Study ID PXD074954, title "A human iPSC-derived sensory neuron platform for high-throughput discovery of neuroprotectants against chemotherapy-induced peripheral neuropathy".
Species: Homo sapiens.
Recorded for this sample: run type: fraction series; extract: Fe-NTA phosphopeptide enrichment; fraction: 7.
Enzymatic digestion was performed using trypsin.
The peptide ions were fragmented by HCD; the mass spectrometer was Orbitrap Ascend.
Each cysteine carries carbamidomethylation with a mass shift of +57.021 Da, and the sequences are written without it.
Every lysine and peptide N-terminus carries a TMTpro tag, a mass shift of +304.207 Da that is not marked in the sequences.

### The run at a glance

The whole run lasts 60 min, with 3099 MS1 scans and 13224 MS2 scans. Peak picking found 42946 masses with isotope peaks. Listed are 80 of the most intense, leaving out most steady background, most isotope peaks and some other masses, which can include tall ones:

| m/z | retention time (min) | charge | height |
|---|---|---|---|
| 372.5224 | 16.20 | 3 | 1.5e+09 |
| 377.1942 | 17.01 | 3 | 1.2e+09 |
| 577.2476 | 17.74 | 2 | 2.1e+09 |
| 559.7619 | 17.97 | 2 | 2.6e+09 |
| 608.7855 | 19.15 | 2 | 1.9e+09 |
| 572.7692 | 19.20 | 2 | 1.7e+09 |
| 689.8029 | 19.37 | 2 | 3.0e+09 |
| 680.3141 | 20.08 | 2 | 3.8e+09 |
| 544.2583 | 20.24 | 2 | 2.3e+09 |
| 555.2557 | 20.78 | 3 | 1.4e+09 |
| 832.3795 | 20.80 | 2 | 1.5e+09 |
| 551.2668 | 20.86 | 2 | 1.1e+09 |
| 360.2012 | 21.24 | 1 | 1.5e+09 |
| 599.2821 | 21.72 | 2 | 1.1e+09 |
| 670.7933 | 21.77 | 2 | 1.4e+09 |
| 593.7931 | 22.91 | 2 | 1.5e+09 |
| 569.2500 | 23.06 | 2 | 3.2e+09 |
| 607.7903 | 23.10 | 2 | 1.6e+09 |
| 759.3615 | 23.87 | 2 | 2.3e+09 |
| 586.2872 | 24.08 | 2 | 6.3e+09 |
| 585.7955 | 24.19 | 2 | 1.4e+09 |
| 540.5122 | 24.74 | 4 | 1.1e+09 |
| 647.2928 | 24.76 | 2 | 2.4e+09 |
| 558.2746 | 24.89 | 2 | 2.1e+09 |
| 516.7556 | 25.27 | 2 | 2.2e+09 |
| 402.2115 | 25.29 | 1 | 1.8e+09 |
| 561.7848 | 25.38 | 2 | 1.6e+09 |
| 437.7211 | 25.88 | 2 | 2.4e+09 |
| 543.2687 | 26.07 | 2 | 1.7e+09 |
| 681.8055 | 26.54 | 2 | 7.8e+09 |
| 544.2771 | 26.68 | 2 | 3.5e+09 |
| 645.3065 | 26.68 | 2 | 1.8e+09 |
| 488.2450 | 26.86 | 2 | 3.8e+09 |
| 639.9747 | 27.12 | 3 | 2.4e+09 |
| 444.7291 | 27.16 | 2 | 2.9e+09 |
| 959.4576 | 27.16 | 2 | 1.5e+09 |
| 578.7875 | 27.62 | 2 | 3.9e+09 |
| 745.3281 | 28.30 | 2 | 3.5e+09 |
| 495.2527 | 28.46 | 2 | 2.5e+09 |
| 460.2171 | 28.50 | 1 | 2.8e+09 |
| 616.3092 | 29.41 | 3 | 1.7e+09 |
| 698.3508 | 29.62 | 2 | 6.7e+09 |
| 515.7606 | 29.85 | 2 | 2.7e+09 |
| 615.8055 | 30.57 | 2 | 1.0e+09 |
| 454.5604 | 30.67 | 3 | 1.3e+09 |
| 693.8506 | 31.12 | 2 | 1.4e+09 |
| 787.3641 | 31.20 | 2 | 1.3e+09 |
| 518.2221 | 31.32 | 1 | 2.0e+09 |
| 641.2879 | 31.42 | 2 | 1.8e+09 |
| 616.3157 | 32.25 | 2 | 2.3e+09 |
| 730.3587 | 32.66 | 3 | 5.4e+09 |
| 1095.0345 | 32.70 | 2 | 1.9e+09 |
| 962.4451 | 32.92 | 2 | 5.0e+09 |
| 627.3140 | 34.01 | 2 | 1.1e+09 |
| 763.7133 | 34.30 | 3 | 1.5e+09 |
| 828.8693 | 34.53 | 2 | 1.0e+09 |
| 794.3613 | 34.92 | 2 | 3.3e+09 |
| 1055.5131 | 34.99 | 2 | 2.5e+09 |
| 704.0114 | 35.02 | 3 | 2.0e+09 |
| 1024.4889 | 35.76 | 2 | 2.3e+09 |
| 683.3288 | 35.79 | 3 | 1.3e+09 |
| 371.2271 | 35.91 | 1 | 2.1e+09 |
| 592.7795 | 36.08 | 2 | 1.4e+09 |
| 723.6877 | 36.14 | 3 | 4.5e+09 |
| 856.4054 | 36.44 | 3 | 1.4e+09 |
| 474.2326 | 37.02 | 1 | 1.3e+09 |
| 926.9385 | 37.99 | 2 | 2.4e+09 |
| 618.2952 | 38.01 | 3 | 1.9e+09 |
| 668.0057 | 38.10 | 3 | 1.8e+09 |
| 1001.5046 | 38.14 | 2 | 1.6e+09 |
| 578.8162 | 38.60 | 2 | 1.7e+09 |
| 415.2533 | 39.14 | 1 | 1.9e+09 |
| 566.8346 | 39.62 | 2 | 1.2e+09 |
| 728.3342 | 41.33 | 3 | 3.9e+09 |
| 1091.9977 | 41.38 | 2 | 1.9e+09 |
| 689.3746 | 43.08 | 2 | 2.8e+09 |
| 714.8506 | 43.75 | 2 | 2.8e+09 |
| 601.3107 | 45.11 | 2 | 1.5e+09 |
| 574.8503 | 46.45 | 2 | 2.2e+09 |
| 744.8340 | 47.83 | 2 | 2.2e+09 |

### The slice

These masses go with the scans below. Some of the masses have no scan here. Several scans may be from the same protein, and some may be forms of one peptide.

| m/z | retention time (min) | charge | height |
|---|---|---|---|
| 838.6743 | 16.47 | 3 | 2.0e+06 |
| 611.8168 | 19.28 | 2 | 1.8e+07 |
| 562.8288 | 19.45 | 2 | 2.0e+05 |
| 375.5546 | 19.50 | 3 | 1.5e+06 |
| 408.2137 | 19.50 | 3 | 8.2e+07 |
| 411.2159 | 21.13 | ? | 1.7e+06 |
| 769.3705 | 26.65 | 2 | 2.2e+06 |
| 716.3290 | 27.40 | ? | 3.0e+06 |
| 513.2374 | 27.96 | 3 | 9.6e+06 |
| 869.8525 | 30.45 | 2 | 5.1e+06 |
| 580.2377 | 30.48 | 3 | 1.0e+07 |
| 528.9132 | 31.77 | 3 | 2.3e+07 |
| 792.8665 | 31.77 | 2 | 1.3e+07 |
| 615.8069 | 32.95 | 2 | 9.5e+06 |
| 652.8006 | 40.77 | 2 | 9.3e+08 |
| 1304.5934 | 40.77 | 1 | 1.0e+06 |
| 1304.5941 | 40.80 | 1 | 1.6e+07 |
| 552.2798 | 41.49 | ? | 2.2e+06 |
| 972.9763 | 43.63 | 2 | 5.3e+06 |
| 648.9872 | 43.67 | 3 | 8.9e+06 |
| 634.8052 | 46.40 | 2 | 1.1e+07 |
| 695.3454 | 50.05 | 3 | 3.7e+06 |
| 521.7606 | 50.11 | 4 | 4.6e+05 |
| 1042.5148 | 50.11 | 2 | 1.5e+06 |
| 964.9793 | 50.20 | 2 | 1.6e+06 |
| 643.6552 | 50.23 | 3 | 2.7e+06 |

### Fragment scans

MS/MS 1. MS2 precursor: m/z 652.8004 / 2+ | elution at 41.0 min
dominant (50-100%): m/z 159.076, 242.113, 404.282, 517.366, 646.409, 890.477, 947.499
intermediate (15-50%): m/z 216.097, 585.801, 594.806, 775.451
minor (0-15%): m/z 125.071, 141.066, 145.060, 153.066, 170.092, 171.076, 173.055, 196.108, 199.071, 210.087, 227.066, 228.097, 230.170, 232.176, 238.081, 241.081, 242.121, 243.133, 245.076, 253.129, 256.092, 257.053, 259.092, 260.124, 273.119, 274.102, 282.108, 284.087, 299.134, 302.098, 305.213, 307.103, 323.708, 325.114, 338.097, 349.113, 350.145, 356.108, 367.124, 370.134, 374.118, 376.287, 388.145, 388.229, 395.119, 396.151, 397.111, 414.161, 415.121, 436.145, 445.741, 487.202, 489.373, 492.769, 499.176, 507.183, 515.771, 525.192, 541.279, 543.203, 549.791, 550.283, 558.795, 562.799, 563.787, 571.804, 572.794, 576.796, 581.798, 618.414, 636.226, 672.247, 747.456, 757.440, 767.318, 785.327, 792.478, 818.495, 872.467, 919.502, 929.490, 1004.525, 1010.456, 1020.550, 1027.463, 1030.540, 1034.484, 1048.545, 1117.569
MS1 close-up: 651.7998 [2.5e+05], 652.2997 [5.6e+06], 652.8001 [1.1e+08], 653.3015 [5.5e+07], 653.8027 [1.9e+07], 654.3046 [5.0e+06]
Interpreted peaks: 145.06 int DG-CO, 159.08 y2-H3PO4, 173.06 int DG, 227.07 int ED-H2O, 241.08 int EE-H2O, 243.13 int IE, 245.08 int ED, 256.09 int DGT-H2O, 257.05 y2, 259.09 int EE, 260.12 y3-H3PO4, 274.10 int DGT, 284.09 int EDG-H2O, 302.10 int EDG, 305.21 whole tag, 356.11 int EED-H2O, 374.12 int EED, 376.29 a1, 397.11 y4-H2O, 404.28 b1, 415.12 y4, 487.20 int IEED, 489.37 a2, 517.37 b2, 618.41 a3, 646.41 b3, 747.46 a4, 757.44 b4-H2O, 775.45 b4, 872.47 b5-H2O, 890.48 b5, 919.50 a6, 929.49 b6-H2O, 947.50 b6, 1020.55 a7, 1030.54 b7-H2O, 1048.55 b7, 1117.57 b8-H3PO4
Shortlist:
* VIEEDGTS(ph)A, firm, 99%
From: Frizzled-3 (FZD3, Q9NPG1)

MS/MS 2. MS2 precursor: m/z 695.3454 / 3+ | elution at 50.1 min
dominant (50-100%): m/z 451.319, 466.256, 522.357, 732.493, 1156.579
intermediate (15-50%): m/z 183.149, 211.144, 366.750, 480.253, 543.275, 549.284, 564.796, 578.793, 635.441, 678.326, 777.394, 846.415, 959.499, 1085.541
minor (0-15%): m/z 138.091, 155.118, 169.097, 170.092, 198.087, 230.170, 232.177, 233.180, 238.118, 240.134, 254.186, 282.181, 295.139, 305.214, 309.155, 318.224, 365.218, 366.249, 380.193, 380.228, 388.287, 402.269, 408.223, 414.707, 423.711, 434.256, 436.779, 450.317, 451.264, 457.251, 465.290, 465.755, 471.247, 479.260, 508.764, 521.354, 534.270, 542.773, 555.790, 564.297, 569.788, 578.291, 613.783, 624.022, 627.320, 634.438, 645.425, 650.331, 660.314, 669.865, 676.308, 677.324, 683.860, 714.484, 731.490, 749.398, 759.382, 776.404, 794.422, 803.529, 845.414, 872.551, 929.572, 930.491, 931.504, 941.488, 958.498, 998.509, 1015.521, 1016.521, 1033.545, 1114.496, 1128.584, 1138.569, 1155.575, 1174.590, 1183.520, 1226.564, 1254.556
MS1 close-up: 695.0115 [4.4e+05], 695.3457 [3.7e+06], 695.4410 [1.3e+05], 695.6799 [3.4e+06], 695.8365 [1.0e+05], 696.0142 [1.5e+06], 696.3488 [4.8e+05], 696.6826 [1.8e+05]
Interpreted peaks: 169.10 int AP, 183.15 int PL-CO, 211.14 int PL, 282.18 int APL, 305.21 whole tag, 318.22 y3++, 366.75 y4++, 402.27 y5++, 434.26 b1, 436.78 y6-H3PO4++, 451.32 y1, 465.29 y7-H3PO4++, 522.36 y2, 549.28 b2, 635.44 y3, 650.33 a3, 660.31 b3-H2O, 678.33 b3, 714.48 y4-H2O, 732.49 y4, 749.40 a4, 759.38 b4-H2O, 777.39 b4, 803.53 y5, 846.42 b5-H3PO4, 872.55 y6-H3PO4, 929.57 y7-H3PO4, 959.50 b6-H3PO4, 1016.52 b7-H3PO4, 1114.50 b7, 1183.52 b8-H3PO4, 1254.56 b9-H3PO4
Shortlist:
* EDEVS(ph)IGS(ph)APLAK, firm, 99%
From: Intermembrane lipid transfer protein VPS13B (VPS13B, Q7Z7G8)

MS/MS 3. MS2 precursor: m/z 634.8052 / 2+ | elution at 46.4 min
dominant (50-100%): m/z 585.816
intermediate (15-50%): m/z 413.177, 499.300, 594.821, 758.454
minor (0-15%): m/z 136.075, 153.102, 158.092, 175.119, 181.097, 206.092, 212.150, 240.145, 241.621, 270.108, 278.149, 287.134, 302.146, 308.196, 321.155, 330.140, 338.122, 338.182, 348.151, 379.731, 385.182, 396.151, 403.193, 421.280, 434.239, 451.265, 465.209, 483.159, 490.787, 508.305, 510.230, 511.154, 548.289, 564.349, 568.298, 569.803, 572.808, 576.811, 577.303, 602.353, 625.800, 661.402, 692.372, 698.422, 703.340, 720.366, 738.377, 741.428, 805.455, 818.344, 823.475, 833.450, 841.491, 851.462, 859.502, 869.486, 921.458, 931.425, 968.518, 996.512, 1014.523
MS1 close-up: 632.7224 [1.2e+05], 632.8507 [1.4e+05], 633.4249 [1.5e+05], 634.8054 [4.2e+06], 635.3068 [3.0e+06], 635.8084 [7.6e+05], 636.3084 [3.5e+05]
Interpreted peaks: 136.08 immonium Y, 158.09 y1-NH3, 175.12 y1, 321.16 y2-NH3, 338.18 y2, 434.24 y3-NH3, 451.27 y3, 585.82 prec-H3PO4++, 625.80 prec-H2O++, 720.37 b4-H3PO4, 818.34 b4, 833.45 b5-H3PO4, 931.43 b5, 996.51 b6-H3PO4
Shortlist:
* T(ph)GQM(ox)LYR, good, 95%
From: DNA repair protein REV1 (REV1, Q9UBZ9)

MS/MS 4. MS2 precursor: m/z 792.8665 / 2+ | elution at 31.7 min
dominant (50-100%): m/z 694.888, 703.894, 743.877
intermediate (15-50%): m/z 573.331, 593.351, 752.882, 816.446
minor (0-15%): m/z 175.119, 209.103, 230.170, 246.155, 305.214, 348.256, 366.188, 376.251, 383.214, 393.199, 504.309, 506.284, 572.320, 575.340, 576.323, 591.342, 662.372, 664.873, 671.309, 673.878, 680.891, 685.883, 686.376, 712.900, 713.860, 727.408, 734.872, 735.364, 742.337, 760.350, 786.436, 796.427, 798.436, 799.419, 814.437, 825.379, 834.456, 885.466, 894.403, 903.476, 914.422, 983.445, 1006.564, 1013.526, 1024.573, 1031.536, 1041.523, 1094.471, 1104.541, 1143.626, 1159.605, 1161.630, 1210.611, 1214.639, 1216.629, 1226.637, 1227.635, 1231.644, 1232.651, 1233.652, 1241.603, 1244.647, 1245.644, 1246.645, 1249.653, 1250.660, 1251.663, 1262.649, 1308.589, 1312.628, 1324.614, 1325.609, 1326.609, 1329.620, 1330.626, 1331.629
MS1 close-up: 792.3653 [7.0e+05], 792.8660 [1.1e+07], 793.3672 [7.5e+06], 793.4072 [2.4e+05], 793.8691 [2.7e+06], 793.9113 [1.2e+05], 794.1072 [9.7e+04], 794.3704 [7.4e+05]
Interpreted peaks: 175.12 y1, 209.10 int HA, 246.16 y2, 305.21 whole tag, 348.26 a1, 366.19 y3-NH3, 376.25 b1, 383.21 y3, 504.31 b2, 573.33 b3-H3PO4, 576.32 y5-NH3, 593.35 y5, 662.37 y6-H3PO4, 671.31 b3, 727.41 b5-H3PO4, 742.34 y6-H2O, 743.88 prec-H3PO4++, 760.35 y6, 816.45 y8-H3PO4, 825.38 b5, 894.40 b6-H3PO4, 914.42 y8, 983.45 y9-H3PO4, 1104.54 b8-H3PO4, 1241.60 b9-H3PO4, 1312.63 b10-H3PO4
Shortlist:
* AQS(ph)PGS(ph)PLHAR, firm, 99%
From: Protein Shroom2 (SHROOM2, Q13796)

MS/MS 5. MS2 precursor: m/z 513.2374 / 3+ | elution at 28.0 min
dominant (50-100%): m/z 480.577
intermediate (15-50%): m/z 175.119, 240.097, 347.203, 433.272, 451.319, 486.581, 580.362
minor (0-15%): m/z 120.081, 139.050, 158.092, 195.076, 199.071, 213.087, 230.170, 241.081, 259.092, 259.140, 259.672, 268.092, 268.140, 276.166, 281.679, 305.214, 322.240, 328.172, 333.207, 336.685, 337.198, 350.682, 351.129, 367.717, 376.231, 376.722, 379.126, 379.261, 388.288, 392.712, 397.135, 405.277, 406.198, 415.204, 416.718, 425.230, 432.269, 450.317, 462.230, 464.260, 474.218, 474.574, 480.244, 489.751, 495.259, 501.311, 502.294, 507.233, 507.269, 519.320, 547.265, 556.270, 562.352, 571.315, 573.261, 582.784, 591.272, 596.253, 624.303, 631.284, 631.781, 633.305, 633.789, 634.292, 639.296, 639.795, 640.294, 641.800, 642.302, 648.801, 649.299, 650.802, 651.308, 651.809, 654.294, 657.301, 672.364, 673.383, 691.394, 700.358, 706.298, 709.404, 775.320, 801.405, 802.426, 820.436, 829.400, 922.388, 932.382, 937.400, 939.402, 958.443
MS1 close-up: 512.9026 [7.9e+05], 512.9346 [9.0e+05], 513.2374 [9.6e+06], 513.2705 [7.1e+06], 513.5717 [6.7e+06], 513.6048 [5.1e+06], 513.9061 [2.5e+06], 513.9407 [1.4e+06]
Interpreted peaks: 120.08 immonium F, 158.09 y1-NH3, 175.12 y1, 259.14 y2-NH3, 259.67 b2++, 276.17 y2, 305.21 whole tag, 333.21 b3++, 347.20 y3, 367.72 b4-H3PO4++, 425.23 b5-H3PO4++, 462.23 y4, 474.22 b5++, 480.58 prec-H3PO4+++, 489.75 b6-H3PO4++, 501.31 b2-NH3, 507.23 prec-H2O+++, 547.27 b7-H3PO4++, 573.26 y5-H2O, 582.78 b8-H3PO4++, 591.27 y5, 596.25 b7++, 633.31 b9-H3PO4++, 706.30 y6, 775.32 y7-H3PO4, 922.39 y8-H3PO4
Shortlist:
* GRFS(ph)DEDATR, firm, 99%
From: Isoform 1 of Serine/threonine-protein kinase DCLK1 (DCLK1, O15075-2) (or a close relative)

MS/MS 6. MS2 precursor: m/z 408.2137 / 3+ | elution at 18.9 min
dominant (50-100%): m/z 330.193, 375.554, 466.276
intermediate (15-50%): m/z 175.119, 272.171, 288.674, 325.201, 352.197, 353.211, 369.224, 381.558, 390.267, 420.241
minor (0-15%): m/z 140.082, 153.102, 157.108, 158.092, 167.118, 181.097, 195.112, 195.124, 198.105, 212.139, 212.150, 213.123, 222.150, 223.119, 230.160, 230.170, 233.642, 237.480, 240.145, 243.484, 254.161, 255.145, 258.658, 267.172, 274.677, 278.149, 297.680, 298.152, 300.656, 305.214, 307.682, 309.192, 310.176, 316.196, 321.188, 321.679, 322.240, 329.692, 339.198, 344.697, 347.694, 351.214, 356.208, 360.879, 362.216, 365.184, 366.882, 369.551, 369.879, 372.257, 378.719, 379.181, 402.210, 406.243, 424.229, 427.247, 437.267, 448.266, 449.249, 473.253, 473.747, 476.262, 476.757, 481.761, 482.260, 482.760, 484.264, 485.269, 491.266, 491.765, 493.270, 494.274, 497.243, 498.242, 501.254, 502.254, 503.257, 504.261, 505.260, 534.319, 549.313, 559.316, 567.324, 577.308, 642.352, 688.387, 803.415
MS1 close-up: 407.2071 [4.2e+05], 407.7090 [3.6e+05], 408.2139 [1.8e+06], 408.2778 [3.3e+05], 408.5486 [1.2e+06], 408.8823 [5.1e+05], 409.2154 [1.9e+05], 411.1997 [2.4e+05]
Interpreted peaks: 157.11 y1-H2O, 158.09 y1-NH3, 167.12 int PP-CO, 175.12 y1, 195.11 int PP, 233.64 y4++, 254.16 y2-H2O, 255.15 y2-NH3, 272.17 y2, 288.67 b2++, 305.21 whole tag, 330.19 b3-H3PO4++, 351.21 y3-H2O, 352.20 y3-NH3, 353.21 y6-H3PO4++, 369.22 y3, 375.55 prec-H3PO4+++, 378.72 b4-H3PO4++, 379.18 b3++, 402.21 prec-H2O+++, 420.24 b1, 427.25 b5-H3PO4++, 448.27 y4-H2O, 449.25 y4-NH3, 466.28 y4, 549.31 y5-H3PO4, 559.32 b2-NH3
Shortlist:
* DRT(ph)PPPR, firm, 99%
From: Putative ribosomal protein eS26-like (RPS26P11, Q5JNZ5) (or a close relative)

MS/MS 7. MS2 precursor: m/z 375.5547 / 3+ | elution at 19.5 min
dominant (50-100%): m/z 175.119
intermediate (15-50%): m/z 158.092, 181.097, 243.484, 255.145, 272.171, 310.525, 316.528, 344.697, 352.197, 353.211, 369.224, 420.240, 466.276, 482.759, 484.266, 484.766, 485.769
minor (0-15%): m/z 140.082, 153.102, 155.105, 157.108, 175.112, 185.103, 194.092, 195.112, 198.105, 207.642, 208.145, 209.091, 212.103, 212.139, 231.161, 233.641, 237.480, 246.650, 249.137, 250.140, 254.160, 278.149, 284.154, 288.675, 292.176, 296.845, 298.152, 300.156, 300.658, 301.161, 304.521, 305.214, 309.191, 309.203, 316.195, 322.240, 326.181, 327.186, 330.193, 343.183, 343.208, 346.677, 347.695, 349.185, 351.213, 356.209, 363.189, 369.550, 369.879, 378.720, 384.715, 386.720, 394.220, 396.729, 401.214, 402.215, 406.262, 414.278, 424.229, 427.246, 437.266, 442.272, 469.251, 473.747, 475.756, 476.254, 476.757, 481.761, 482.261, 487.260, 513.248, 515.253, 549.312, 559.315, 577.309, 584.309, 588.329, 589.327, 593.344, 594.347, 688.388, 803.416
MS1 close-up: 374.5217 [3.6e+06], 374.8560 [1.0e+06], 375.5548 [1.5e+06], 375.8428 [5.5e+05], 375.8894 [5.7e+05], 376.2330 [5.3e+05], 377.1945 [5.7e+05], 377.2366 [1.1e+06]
Relative to scan 6, the neutral mass is about 97.98 Da lighter. The peaks in common include that scan's b1, b2++, y1, y2, y3, y4 and y4++. Moved by the same mass, divided by the ion's charge: that scan's b3++ to 330.19.
Interpreted peaks: 157.11 y1-H2O, 158.09 y1-NH3, 175.12 y1, 233.64 y4++, 254.16 y2-H2O, 255.15 y2-NH3, 272.17 y2, 278.15 int T(-h2o)PP, 288.68 b2++, 305.21 whole tag, 330.19 b3++, 344.70 y6-NH3++, 351.21 y3-H2O, 352.20 y3-NH3, 353.21 y6++, 369.22 y3, 369.55 prec-H2O+++, 369.88 prec-NH3+++, 378.72 b4++, 420.24 b1, 427.25 b5++, 466.28 y4, 549.31 y5, 559.32 b2-NH3, 688.39 y6-NH3
Shortlist:
* DRT(-h2o)PPPR, good, 90%
From: Putative ribosomal protein eS26-like (RPS26P11, Q5JNZ5) (or a close relative)

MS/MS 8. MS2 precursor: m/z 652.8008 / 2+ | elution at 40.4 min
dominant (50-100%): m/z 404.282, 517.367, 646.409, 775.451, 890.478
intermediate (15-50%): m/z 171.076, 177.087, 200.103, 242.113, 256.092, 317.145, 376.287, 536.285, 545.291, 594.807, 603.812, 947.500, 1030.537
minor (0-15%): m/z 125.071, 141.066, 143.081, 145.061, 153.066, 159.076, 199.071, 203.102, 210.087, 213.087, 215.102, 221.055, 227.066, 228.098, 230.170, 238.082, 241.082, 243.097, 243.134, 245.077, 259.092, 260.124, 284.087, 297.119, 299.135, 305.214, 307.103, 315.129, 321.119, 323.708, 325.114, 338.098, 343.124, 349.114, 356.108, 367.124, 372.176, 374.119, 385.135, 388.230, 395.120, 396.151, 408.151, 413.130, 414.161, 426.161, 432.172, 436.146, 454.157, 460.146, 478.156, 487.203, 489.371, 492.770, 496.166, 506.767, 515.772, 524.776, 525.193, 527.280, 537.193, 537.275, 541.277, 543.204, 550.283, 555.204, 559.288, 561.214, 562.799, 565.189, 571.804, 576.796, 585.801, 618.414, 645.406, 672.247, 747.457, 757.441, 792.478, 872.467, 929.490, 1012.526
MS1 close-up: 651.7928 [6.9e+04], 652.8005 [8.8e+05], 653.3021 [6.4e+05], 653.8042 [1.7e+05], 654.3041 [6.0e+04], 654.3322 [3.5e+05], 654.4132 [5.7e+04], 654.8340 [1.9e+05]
The same precursor as scan 1. A modification may sit on another residue here, which would move the fragments between the two sites. The peaks in common include scan 1's b1, b2, b3, b4, b5 and b6.
Interpreted peaks: 159.08 y2-H2O, 177.09 y2, 227.07 int ED-H2O, 241.08 int EE-H2O, 243.13 int IE, 245.08 int ED, 259.09 int EE, 260.12 y3-H3PO4, 305.21 whole tag, 317.15 y4-H3PO4, 356.11 int EED-H2O, 372.18 int IEE, 374.12 int EED, 376.29 a1, 404.28 b1, 432.17 y5-H3PO4, 487.20 int IEED, 489.37 a2, 517.37 b2, 561.21 y6-H3PO4, 603.81 prec-H3PO4++, 618.41 a3, 646.41 b3, 747.46 a4, 757.44 b4-H2O, 775.45 b4, 872.47 b5-H2O, 890.48 b5, 929.49 b6-H2O, 947.50 b6, 1030.54 b7-H3PO4
Shortlist:
* VIEEDGT(ph)SA, fair, 80%
* VIEEDGTS(ph)A, speculative, 20%
From: Frizzled-3 (FZD3, Q9NPG1)

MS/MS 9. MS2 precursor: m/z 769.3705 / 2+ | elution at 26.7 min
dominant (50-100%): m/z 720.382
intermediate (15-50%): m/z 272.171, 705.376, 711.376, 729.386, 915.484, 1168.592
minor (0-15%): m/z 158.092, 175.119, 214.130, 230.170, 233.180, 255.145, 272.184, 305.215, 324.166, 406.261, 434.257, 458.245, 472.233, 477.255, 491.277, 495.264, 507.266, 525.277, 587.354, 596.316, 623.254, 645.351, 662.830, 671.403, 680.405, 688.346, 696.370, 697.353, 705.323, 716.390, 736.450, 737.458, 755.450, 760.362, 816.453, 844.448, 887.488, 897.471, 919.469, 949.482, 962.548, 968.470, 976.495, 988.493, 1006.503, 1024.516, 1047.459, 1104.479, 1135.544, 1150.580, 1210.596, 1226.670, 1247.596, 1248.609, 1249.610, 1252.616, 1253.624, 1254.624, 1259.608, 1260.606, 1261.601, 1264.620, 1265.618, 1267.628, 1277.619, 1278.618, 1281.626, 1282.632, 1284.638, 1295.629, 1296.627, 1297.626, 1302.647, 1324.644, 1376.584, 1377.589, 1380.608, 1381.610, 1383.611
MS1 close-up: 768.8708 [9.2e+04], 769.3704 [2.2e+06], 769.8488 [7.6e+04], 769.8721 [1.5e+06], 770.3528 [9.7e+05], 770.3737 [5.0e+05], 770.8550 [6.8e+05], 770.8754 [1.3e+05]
Interpreted peaks: 158.09 y1-NH3, 175.12 y1, 255.15 y2-NH3, 272.17 y2, 305.22 whole tag, 406.26 a1, 434.26 b1, 491.28 b2, 525.28 y5-H3PO4, 596.32 y6-H3PO4, 623.25 y5, 645.35 b4, 716.39 b5, 720.38 prec-H3PO4++, 760.36 prec-H2O++, 816.45 a6, 844.45 b6, 887.49 a7, 897.47 b7-H2O, 915.48 b7, 949.48 y10-H3PO4, 1006.50 y11-H3PO4, 1047.46 y10, 1104.48 y11, 1168.59 b10-H3PO4
Shortlist:
* EGPGAQAPSS(ph)PR, good, 95%
From: Alpha-taxilin (TXLNA, P40222)

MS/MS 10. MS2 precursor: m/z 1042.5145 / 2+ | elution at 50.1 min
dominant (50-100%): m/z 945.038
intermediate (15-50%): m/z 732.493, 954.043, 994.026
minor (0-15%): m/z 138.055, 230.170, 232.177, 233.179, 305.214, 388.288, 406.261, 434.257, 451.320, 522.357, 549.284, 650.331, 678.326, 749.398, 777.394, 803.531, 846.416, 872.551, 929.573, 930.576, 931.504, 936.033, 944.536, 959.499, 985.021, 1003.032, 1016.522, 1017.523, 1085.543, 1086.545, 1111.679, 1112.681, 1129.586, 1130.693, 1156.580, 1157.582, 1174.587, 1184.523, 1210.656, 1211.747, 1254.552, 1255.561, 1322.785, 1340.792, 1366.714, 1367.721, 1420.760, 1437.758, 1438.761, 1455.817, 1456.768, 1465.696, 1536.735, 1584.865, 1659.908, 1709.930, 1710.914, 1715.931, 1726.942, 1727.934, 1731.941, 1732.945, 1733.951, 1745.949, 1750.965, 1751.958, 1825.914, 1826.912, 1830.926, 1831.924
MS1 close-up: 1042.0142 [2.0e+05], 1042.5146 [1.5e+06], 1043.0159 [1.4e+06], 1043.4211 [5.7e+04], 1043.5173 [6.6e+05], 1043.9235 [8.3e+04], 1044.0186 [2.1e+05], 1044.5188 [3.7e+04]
The same neutral mass as scan 2, in a different charge state and at about the same time. The peaks in common include that scan's b1, b2, b3, b4, y1, y2, y4 and y5.
Interpreted peaks: 305.21 whole tag, 406.26 a1, 434.26 b1, 451.32 y1, 522.36 y2, 549.28 b2, 650.33 a3, 678.33 b3, 732.49 y4, 749.40 a4, 777.39 b4, 803.53 y5, 846.42 b5-H3PO4, 872.55 y6-H3PO4, 929.57 y7-H3PO4, 930.58 y7-H3PO4 isotope, 959.50 b6-H3PO4, 1016.52 b7-H3PO4, 1017.52 b7-H3PO4 isotope, 1254.55 b9-H3PO4, 1437.76 y11-H3PO4
Shortlist:
* EDEVS(ph)IGS(ph)APLAK, firm, 99%
From: Intermembrane lipid transfer protein VPS13B (VPS13B, Q7Z7G8)

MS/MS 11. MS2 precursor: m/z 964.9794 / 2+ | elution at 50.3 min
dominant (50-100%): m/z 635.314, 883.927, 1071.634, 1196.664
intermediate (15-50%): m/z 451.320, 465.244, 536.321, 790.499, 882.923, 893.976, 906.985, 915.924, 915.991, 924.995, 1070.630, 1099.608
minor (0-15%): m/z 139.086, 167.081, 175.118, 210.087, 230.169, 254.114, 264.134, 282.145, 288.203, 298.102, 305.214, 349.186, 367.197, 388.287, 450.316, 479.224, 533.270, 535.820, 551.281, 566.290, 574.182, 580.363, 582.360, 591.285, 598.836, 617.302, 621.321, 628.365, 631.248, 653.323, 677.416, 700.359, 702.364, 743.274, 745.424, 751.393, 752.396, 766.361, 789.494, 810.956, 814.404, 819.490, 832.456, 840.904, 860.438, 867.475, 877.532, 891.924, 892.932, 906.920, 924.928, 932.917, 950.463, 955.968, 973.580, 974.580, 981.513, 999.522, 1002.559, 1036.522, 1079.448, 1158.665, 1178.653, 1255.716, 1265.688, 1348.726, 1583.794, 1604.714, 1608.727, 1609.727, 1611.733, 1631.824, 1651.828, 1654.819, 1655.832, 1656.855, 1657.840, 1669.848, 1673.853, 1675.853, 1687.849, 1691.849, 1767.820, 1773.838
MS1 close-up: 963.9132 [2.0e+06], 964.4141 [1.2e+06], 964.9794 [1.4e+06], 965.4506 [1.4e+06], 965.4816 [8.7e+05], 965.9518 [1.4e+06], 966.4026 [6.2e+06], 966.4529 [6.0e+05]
Interpreted peaks: 305.21 whole tag, 451.32 y1, 465.24 b1, 566.29 b2, 582.36 y2, 598.84 y8++, 635.31 b3-H3PO4, 745.42 y3, 832.46 y4, 915.99 prec-H3PO4++, 955.97 prec-H2O++, 999.52 b7-H3PO4, 1002.56 y6, 1099.61 y7, 1178.65 y8-H2O, 1196.66 y8, 1265.69 y9-H3PO4
Shortlist:
* CTS(ph)PPGLSYMK, firm, 99%
From: Protein Shroom2 (SHROOM2, Q13796)

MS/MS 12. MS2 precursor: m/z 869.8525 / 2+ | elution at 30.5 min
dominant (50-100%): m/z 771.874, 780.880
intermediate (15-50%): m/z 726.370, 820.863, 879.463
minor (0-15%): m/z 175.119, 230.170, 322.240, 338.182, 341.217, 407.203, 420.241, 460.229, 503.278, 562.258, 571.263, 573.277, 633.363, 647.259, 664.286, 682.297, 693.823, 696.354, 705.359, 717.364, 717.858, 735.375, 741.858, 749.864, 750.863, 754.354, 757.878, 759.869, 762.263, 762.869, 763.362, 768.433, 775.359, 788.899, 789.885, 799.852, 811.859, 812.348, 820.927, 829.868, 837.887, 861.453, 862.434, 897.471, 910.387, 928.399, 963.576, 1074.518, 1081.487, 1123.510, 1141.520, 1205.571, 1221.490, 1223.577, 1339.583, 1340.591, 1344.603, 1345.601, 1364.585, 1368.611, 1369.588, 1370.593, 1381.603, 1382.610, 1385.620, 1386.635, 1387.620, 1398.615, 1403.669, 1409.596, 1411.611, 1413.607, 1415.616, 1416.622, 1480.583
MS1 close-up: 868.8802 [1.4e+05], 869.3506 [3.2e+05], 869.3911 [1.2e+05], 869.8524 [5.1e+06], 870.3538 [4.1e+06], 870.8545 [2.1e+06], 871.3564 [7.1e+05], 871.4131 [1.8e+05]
Interpreted peaks: 175.12 y1, 338.18 y2, 407.20 y3-H3PO4, 420.24 b1, 633.36 b3, 664.29 y5-H3PO4, 762.26 y5, 820.86 prec-H3PO4++, 879.46 b5-H3PO4, 1221.49 y9-H3PO4
Shortlist:
* DGRYT(ph)PCS(ph)YR, firm, 99%
From: Frizzled-3 (FZD3, Q9NPG1)

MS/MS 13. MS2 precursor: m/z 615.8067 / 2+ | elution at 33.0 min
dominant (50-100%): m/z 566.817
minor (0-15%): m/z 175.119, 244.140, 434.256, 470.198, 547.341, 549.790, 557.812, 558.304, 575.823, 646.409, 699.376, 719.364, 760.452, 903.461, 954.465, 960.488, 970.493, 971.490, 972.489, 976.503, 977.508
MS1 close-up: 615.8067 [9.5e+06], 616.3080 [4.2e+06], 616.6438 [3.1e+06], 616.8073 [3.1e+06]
Interpreted peaks: 175.12 y1, 244.14 y2-H3PO4, 434.26 b1, 547.34 b2, 566.82 prec-H3PO4++, 646.41 b3, 699.38 y6-H3PO4, 760.45 b4
Shortlist:
* EIVNES(ph)R, firm, 99%
From: Frizzled-3 (FZD3, Q9NPG1)

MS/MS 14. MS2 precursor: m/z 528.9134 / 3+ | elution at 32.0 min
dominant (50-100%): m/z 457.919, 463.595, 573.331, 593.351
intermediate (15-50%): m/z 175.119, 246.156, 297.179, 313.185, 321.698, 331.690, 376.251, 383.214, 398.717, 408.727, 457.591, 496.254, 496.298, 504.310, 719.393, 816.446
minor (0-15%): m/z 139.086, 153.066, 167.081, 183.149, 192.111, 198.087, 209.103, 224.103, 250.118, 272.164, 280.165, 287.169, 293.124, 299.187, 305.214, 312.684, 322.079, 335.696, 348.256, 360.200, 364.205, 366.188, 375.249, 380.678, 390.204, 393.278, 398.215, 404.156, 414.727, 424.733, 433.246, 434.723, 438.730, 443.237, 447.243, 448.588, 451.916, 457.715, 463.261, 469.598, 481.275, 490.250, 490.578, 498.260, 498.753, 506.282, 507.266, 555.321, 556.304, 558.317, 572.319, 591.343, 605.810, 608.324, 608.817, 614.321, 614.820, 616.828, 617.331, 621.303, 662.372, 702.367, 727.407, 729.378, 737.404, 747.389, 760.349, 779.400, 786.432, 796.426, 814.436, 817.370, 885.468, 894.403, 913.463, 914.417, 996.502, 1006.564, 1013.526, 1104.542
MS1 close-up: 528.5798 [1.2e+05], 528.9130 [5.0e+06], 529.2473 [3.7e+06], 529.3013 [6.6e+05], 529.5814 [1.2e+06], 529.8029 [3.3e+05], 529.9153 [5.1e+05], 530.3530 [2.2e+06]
Same neutral mass as scan 4, at another charge and at about the same time. The peaks in common include that scan's b1, b2, y1, y2, y3, y5, y6 and y8.
Interpreted peaks: 175.12 y1, 192.11 y3++, 209.10 int HA, 246.16 y2, 297.18 y5++, 305.21 whole tag, 322.08 int S(ph)PG, 331.69 y6-H3PO4++, 348.26 a1, 360.20 y7-H3PO4++, 366.19 y3-NH3, 376.25 b1, 380.68 y6++, 383.21 y3, 408.73 y8-H3PO4++, 457.72 y8++, 496.25 prec-H3PO4+++, 496.30 y4, 504.31 b2, 573.33 b3-H3PO4, 593.35 y5, 621.30 b9-H3PO4++, 662.37 y6-H3PO4, 719.39 y7-H3PO4, 727.41 b5-H3PO4, 760.35 y6, 816.45 y8-H3PO4, 817.37 y7, 894.40 b6-H3PO4, 914.42 y8, 1104.54 b8-H3PO4
Shortlist:
* AQS(ph)PGS(ph)PLHAR, firm, 99%
From: Protein Shroom2 (SHROOM2, Q13796)

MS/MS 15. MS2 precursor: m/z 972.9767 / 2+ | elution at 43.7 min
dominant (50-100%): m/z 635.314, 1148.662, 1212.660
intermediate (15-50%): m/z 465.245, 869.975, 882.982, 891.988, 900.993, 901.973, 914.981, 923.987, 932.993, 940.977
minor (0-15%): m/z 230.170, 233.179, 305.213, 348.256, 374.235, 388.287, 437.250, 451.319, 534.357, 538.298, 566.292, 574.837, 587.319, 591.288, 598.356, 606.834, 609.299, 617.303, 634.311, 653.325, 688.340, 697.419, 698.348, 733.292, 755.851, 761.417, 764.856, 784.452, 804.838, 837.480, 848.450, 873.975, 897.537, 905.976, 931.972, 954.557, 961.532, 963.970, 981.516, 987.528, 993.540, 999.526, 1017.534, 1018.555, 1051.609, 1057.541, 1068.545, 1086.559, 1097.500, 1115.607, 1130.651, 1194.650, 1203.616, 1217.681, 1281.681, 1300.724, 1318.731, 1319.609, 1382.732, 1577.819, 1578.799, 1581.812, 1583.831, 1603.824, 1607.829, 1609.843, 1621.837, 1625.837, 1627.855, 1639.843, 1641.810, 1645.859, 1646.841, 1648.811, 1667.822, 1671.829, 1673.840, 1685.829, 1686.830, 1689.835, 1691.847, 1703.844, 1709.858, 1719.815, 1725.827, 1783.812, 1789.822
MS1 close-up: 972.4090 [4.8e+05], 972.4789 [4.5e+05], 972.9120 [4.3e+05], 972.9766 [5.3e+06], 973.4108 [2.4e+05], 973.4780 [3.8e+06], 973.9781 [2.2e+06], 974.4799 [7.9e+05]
Against scan 11, the neutral mass is about 15.99 Da heavier. Shared peaks include scan 11's b1, b2 and y1. Moved by the same mass: that scan's y2 to 598.36, y3 to 761.42, y4 to 848.45, y6 to 1018.56, y7 to 1115.61.
Interpreted peaks: 305.21 whole tag, 437.25 a1, 451.32 y1, 465.25 b1, 534.36 y2-CH4SO, 538.30 a2, 566.29 b2, 574.84 y8-CH4SO++, 598.36 y2, 606.83 y8++, 635.31 b3-H3PO4, 697.42 y3-CH4SO, 733.29 b3, 761.42 y3, 784.45 y4-CH4SO, 848.45 y4, 897.54 y5-CH4SO, 923.99 prec-H3PO4++, 940.98 prec-CH4SO++, 954.56 y6-CH4SO, 961.53 y5, 963.97 prec-H2O++, 999.53 b7-H3PO4, 1018.56 y6, 1051.61 y7-CH4SO, 1086.56 b8-H3PO4, 1097.50 b7, 1115.61 y7, 1148.66 y8-CH4SO, 1194.65 y8-H2O, 1212.66 y8, 1281.68 y9-H3PO4, 1382.73 y10-H3PO4
Shortlist:
* CTS(ph)PPGLSYM(ox)K, firm, 99%
From: Protein Shroom2 (SHROOM2, Q13796)

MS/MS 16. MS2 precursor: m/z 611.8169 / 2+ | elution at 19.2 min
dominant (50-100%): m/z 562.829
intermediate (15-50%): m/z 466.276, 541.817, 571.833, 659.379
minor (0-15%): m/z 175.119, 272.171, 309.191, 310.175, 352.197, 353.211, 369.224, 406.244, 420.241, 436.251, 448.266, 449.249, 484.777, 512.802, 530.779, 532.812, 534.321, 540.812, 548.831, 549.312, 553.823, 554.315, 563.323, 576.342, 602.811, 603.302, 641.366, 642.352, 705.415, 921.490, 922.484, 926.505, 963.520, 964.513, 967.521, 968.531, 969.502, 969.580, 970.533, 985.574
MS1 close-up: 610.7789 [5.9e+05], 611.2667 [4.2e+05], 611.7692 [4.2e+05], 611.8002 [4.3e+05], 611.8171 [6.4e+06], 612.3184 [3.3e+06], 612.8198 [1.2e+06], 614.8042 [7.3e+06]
Same neutral mass as scan 6, at another charge and at about the same time. Recurring here: scan 6's b1, y1, y2, y3 and y4.
Interpreted peaks: 175.12 y1, 272.17 y2, 352.20 y3-NH3, 353.21 y6-H3PO4++, 369.22 y3, 420.24 b1, 448.27 y4-H2O, 449.25 y4-NH3, 466.28 y4, 549.31 y5-H3PO4, 562.83 prec-H3PO4++, 576.34 b2, 602.81 prec-H2O++, 603.30 prec-NH3++, 659.38 b3-H3PO4, 705.42 y6-H3PO4
Shortlist:
* DRT(ph)PPPR, firm, 99%
From: Putative ribosomal protein eS26-like (RPS26P11, Q5JNZ5) (or a close relative)

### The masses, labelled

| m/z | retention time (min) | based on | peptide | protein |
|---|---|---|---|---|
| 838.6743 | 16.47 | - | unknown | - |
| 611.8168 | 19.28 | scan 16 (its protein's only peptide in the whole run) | DRT(ph)PPPR | RPS26P11 (or a close relative) (rests on one peptide) |
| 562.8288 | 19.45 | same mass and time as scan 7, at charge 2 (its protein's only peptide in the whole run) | DRT(-h2o)PPPR | RPS26P11 (or a close relative) (rests on one peptide) |
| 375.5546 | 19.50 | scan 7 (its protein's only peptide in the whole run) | DRT(-h2o)PPPR | RPS26P11 (or a close relative) (rests on one peptide) |
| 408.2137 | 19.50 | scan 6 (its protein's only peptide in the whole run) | DRT(ph)PPPR | RPS26P11 (or a close relative) (rests on one peptide) |
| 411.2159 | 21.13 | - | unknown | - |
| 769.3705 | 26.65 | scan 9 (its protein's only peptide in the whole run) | EGPGAQAPSS(ph)PR | TXLNA (rests on one peptide) |
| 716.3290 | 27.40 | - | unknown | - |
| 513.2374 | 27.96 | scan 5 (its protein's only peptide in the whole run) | GRFS(ph)DEDATR | DCLK1 (or a close relative) (rests on one peptide) |
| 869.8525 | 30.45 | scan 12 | DGRYT(ph)PCS(ph)YR | FZD3 |
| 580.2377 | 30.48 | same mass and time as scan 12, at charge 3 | DGRYT(ph)PCS(ph)YR | FZD3 |
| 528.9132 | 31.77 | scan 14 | AQS(ph)PGS(ph)PLHAR | SHROOM2 |
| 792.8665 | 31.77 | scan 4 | AQS(ph)PGS(ph)PLHAR | SHROOM2 |
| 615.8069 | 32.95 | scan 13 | EIVNES(ph)R | FZD3 |
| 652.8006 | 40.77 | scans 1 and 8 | VIEEDGTS(ph)A | FZD3 |
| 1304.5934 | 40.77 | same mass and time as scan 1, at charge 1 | VIEEDGTS(ph)A | FZD3 |
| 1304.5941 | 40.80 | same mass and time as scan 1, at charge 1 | VIEEDGTS(ph)A | FZD3 |
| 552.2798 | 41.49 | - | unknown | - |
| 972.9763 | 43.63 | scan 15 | CTS(ph)PPGLSYM(ox)K | SHROOM2 |
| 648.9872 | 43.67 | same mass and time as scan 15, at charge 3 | CTS(ph)PPGLSYM(ox)K | SHROOM2 |
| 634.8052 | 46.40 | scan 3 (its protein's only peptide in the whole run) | T(ph)GQM(ox)LYR | REV1 (rests on one peptide) |
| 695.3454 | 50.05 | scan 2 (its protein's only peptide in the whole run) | EDEVS(ph)IGS(ph)APLAK | VPS13B (rests on one peptide) |
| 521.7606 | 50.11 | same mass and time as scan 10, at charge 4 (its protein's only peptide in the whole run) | EDEVS(ph)IGS(ph)APLAK | VPS13B (rests on one peptide) |
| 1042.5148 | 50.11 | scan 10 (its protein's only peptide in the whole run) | EDEVS(ph)IGS(ph)APLAK | VPS13B (rests on one peptide) |
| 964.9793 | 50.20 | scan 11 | CTS(ph)PPGLSYMK | SHROOM2 |
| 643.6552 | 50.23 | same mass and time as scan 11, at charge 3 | CTS(ph)PPGLSYMK | SHROOM2 |

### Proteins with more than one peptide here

- Scans 1, 8, 12 and 13: 3 peptides of Frizzled-3 (FZD3, Q9NPG1). These scans cover residues 518-524, 594-603 and 658-666 of its 666 residues.
- Scans 4, 11, 14 and 15: 2 peptides of Protein Shroom2 (SHROOM2, Q13796). These scans cover residues 1034-1044 and 1295-1305 of its 1616 residues.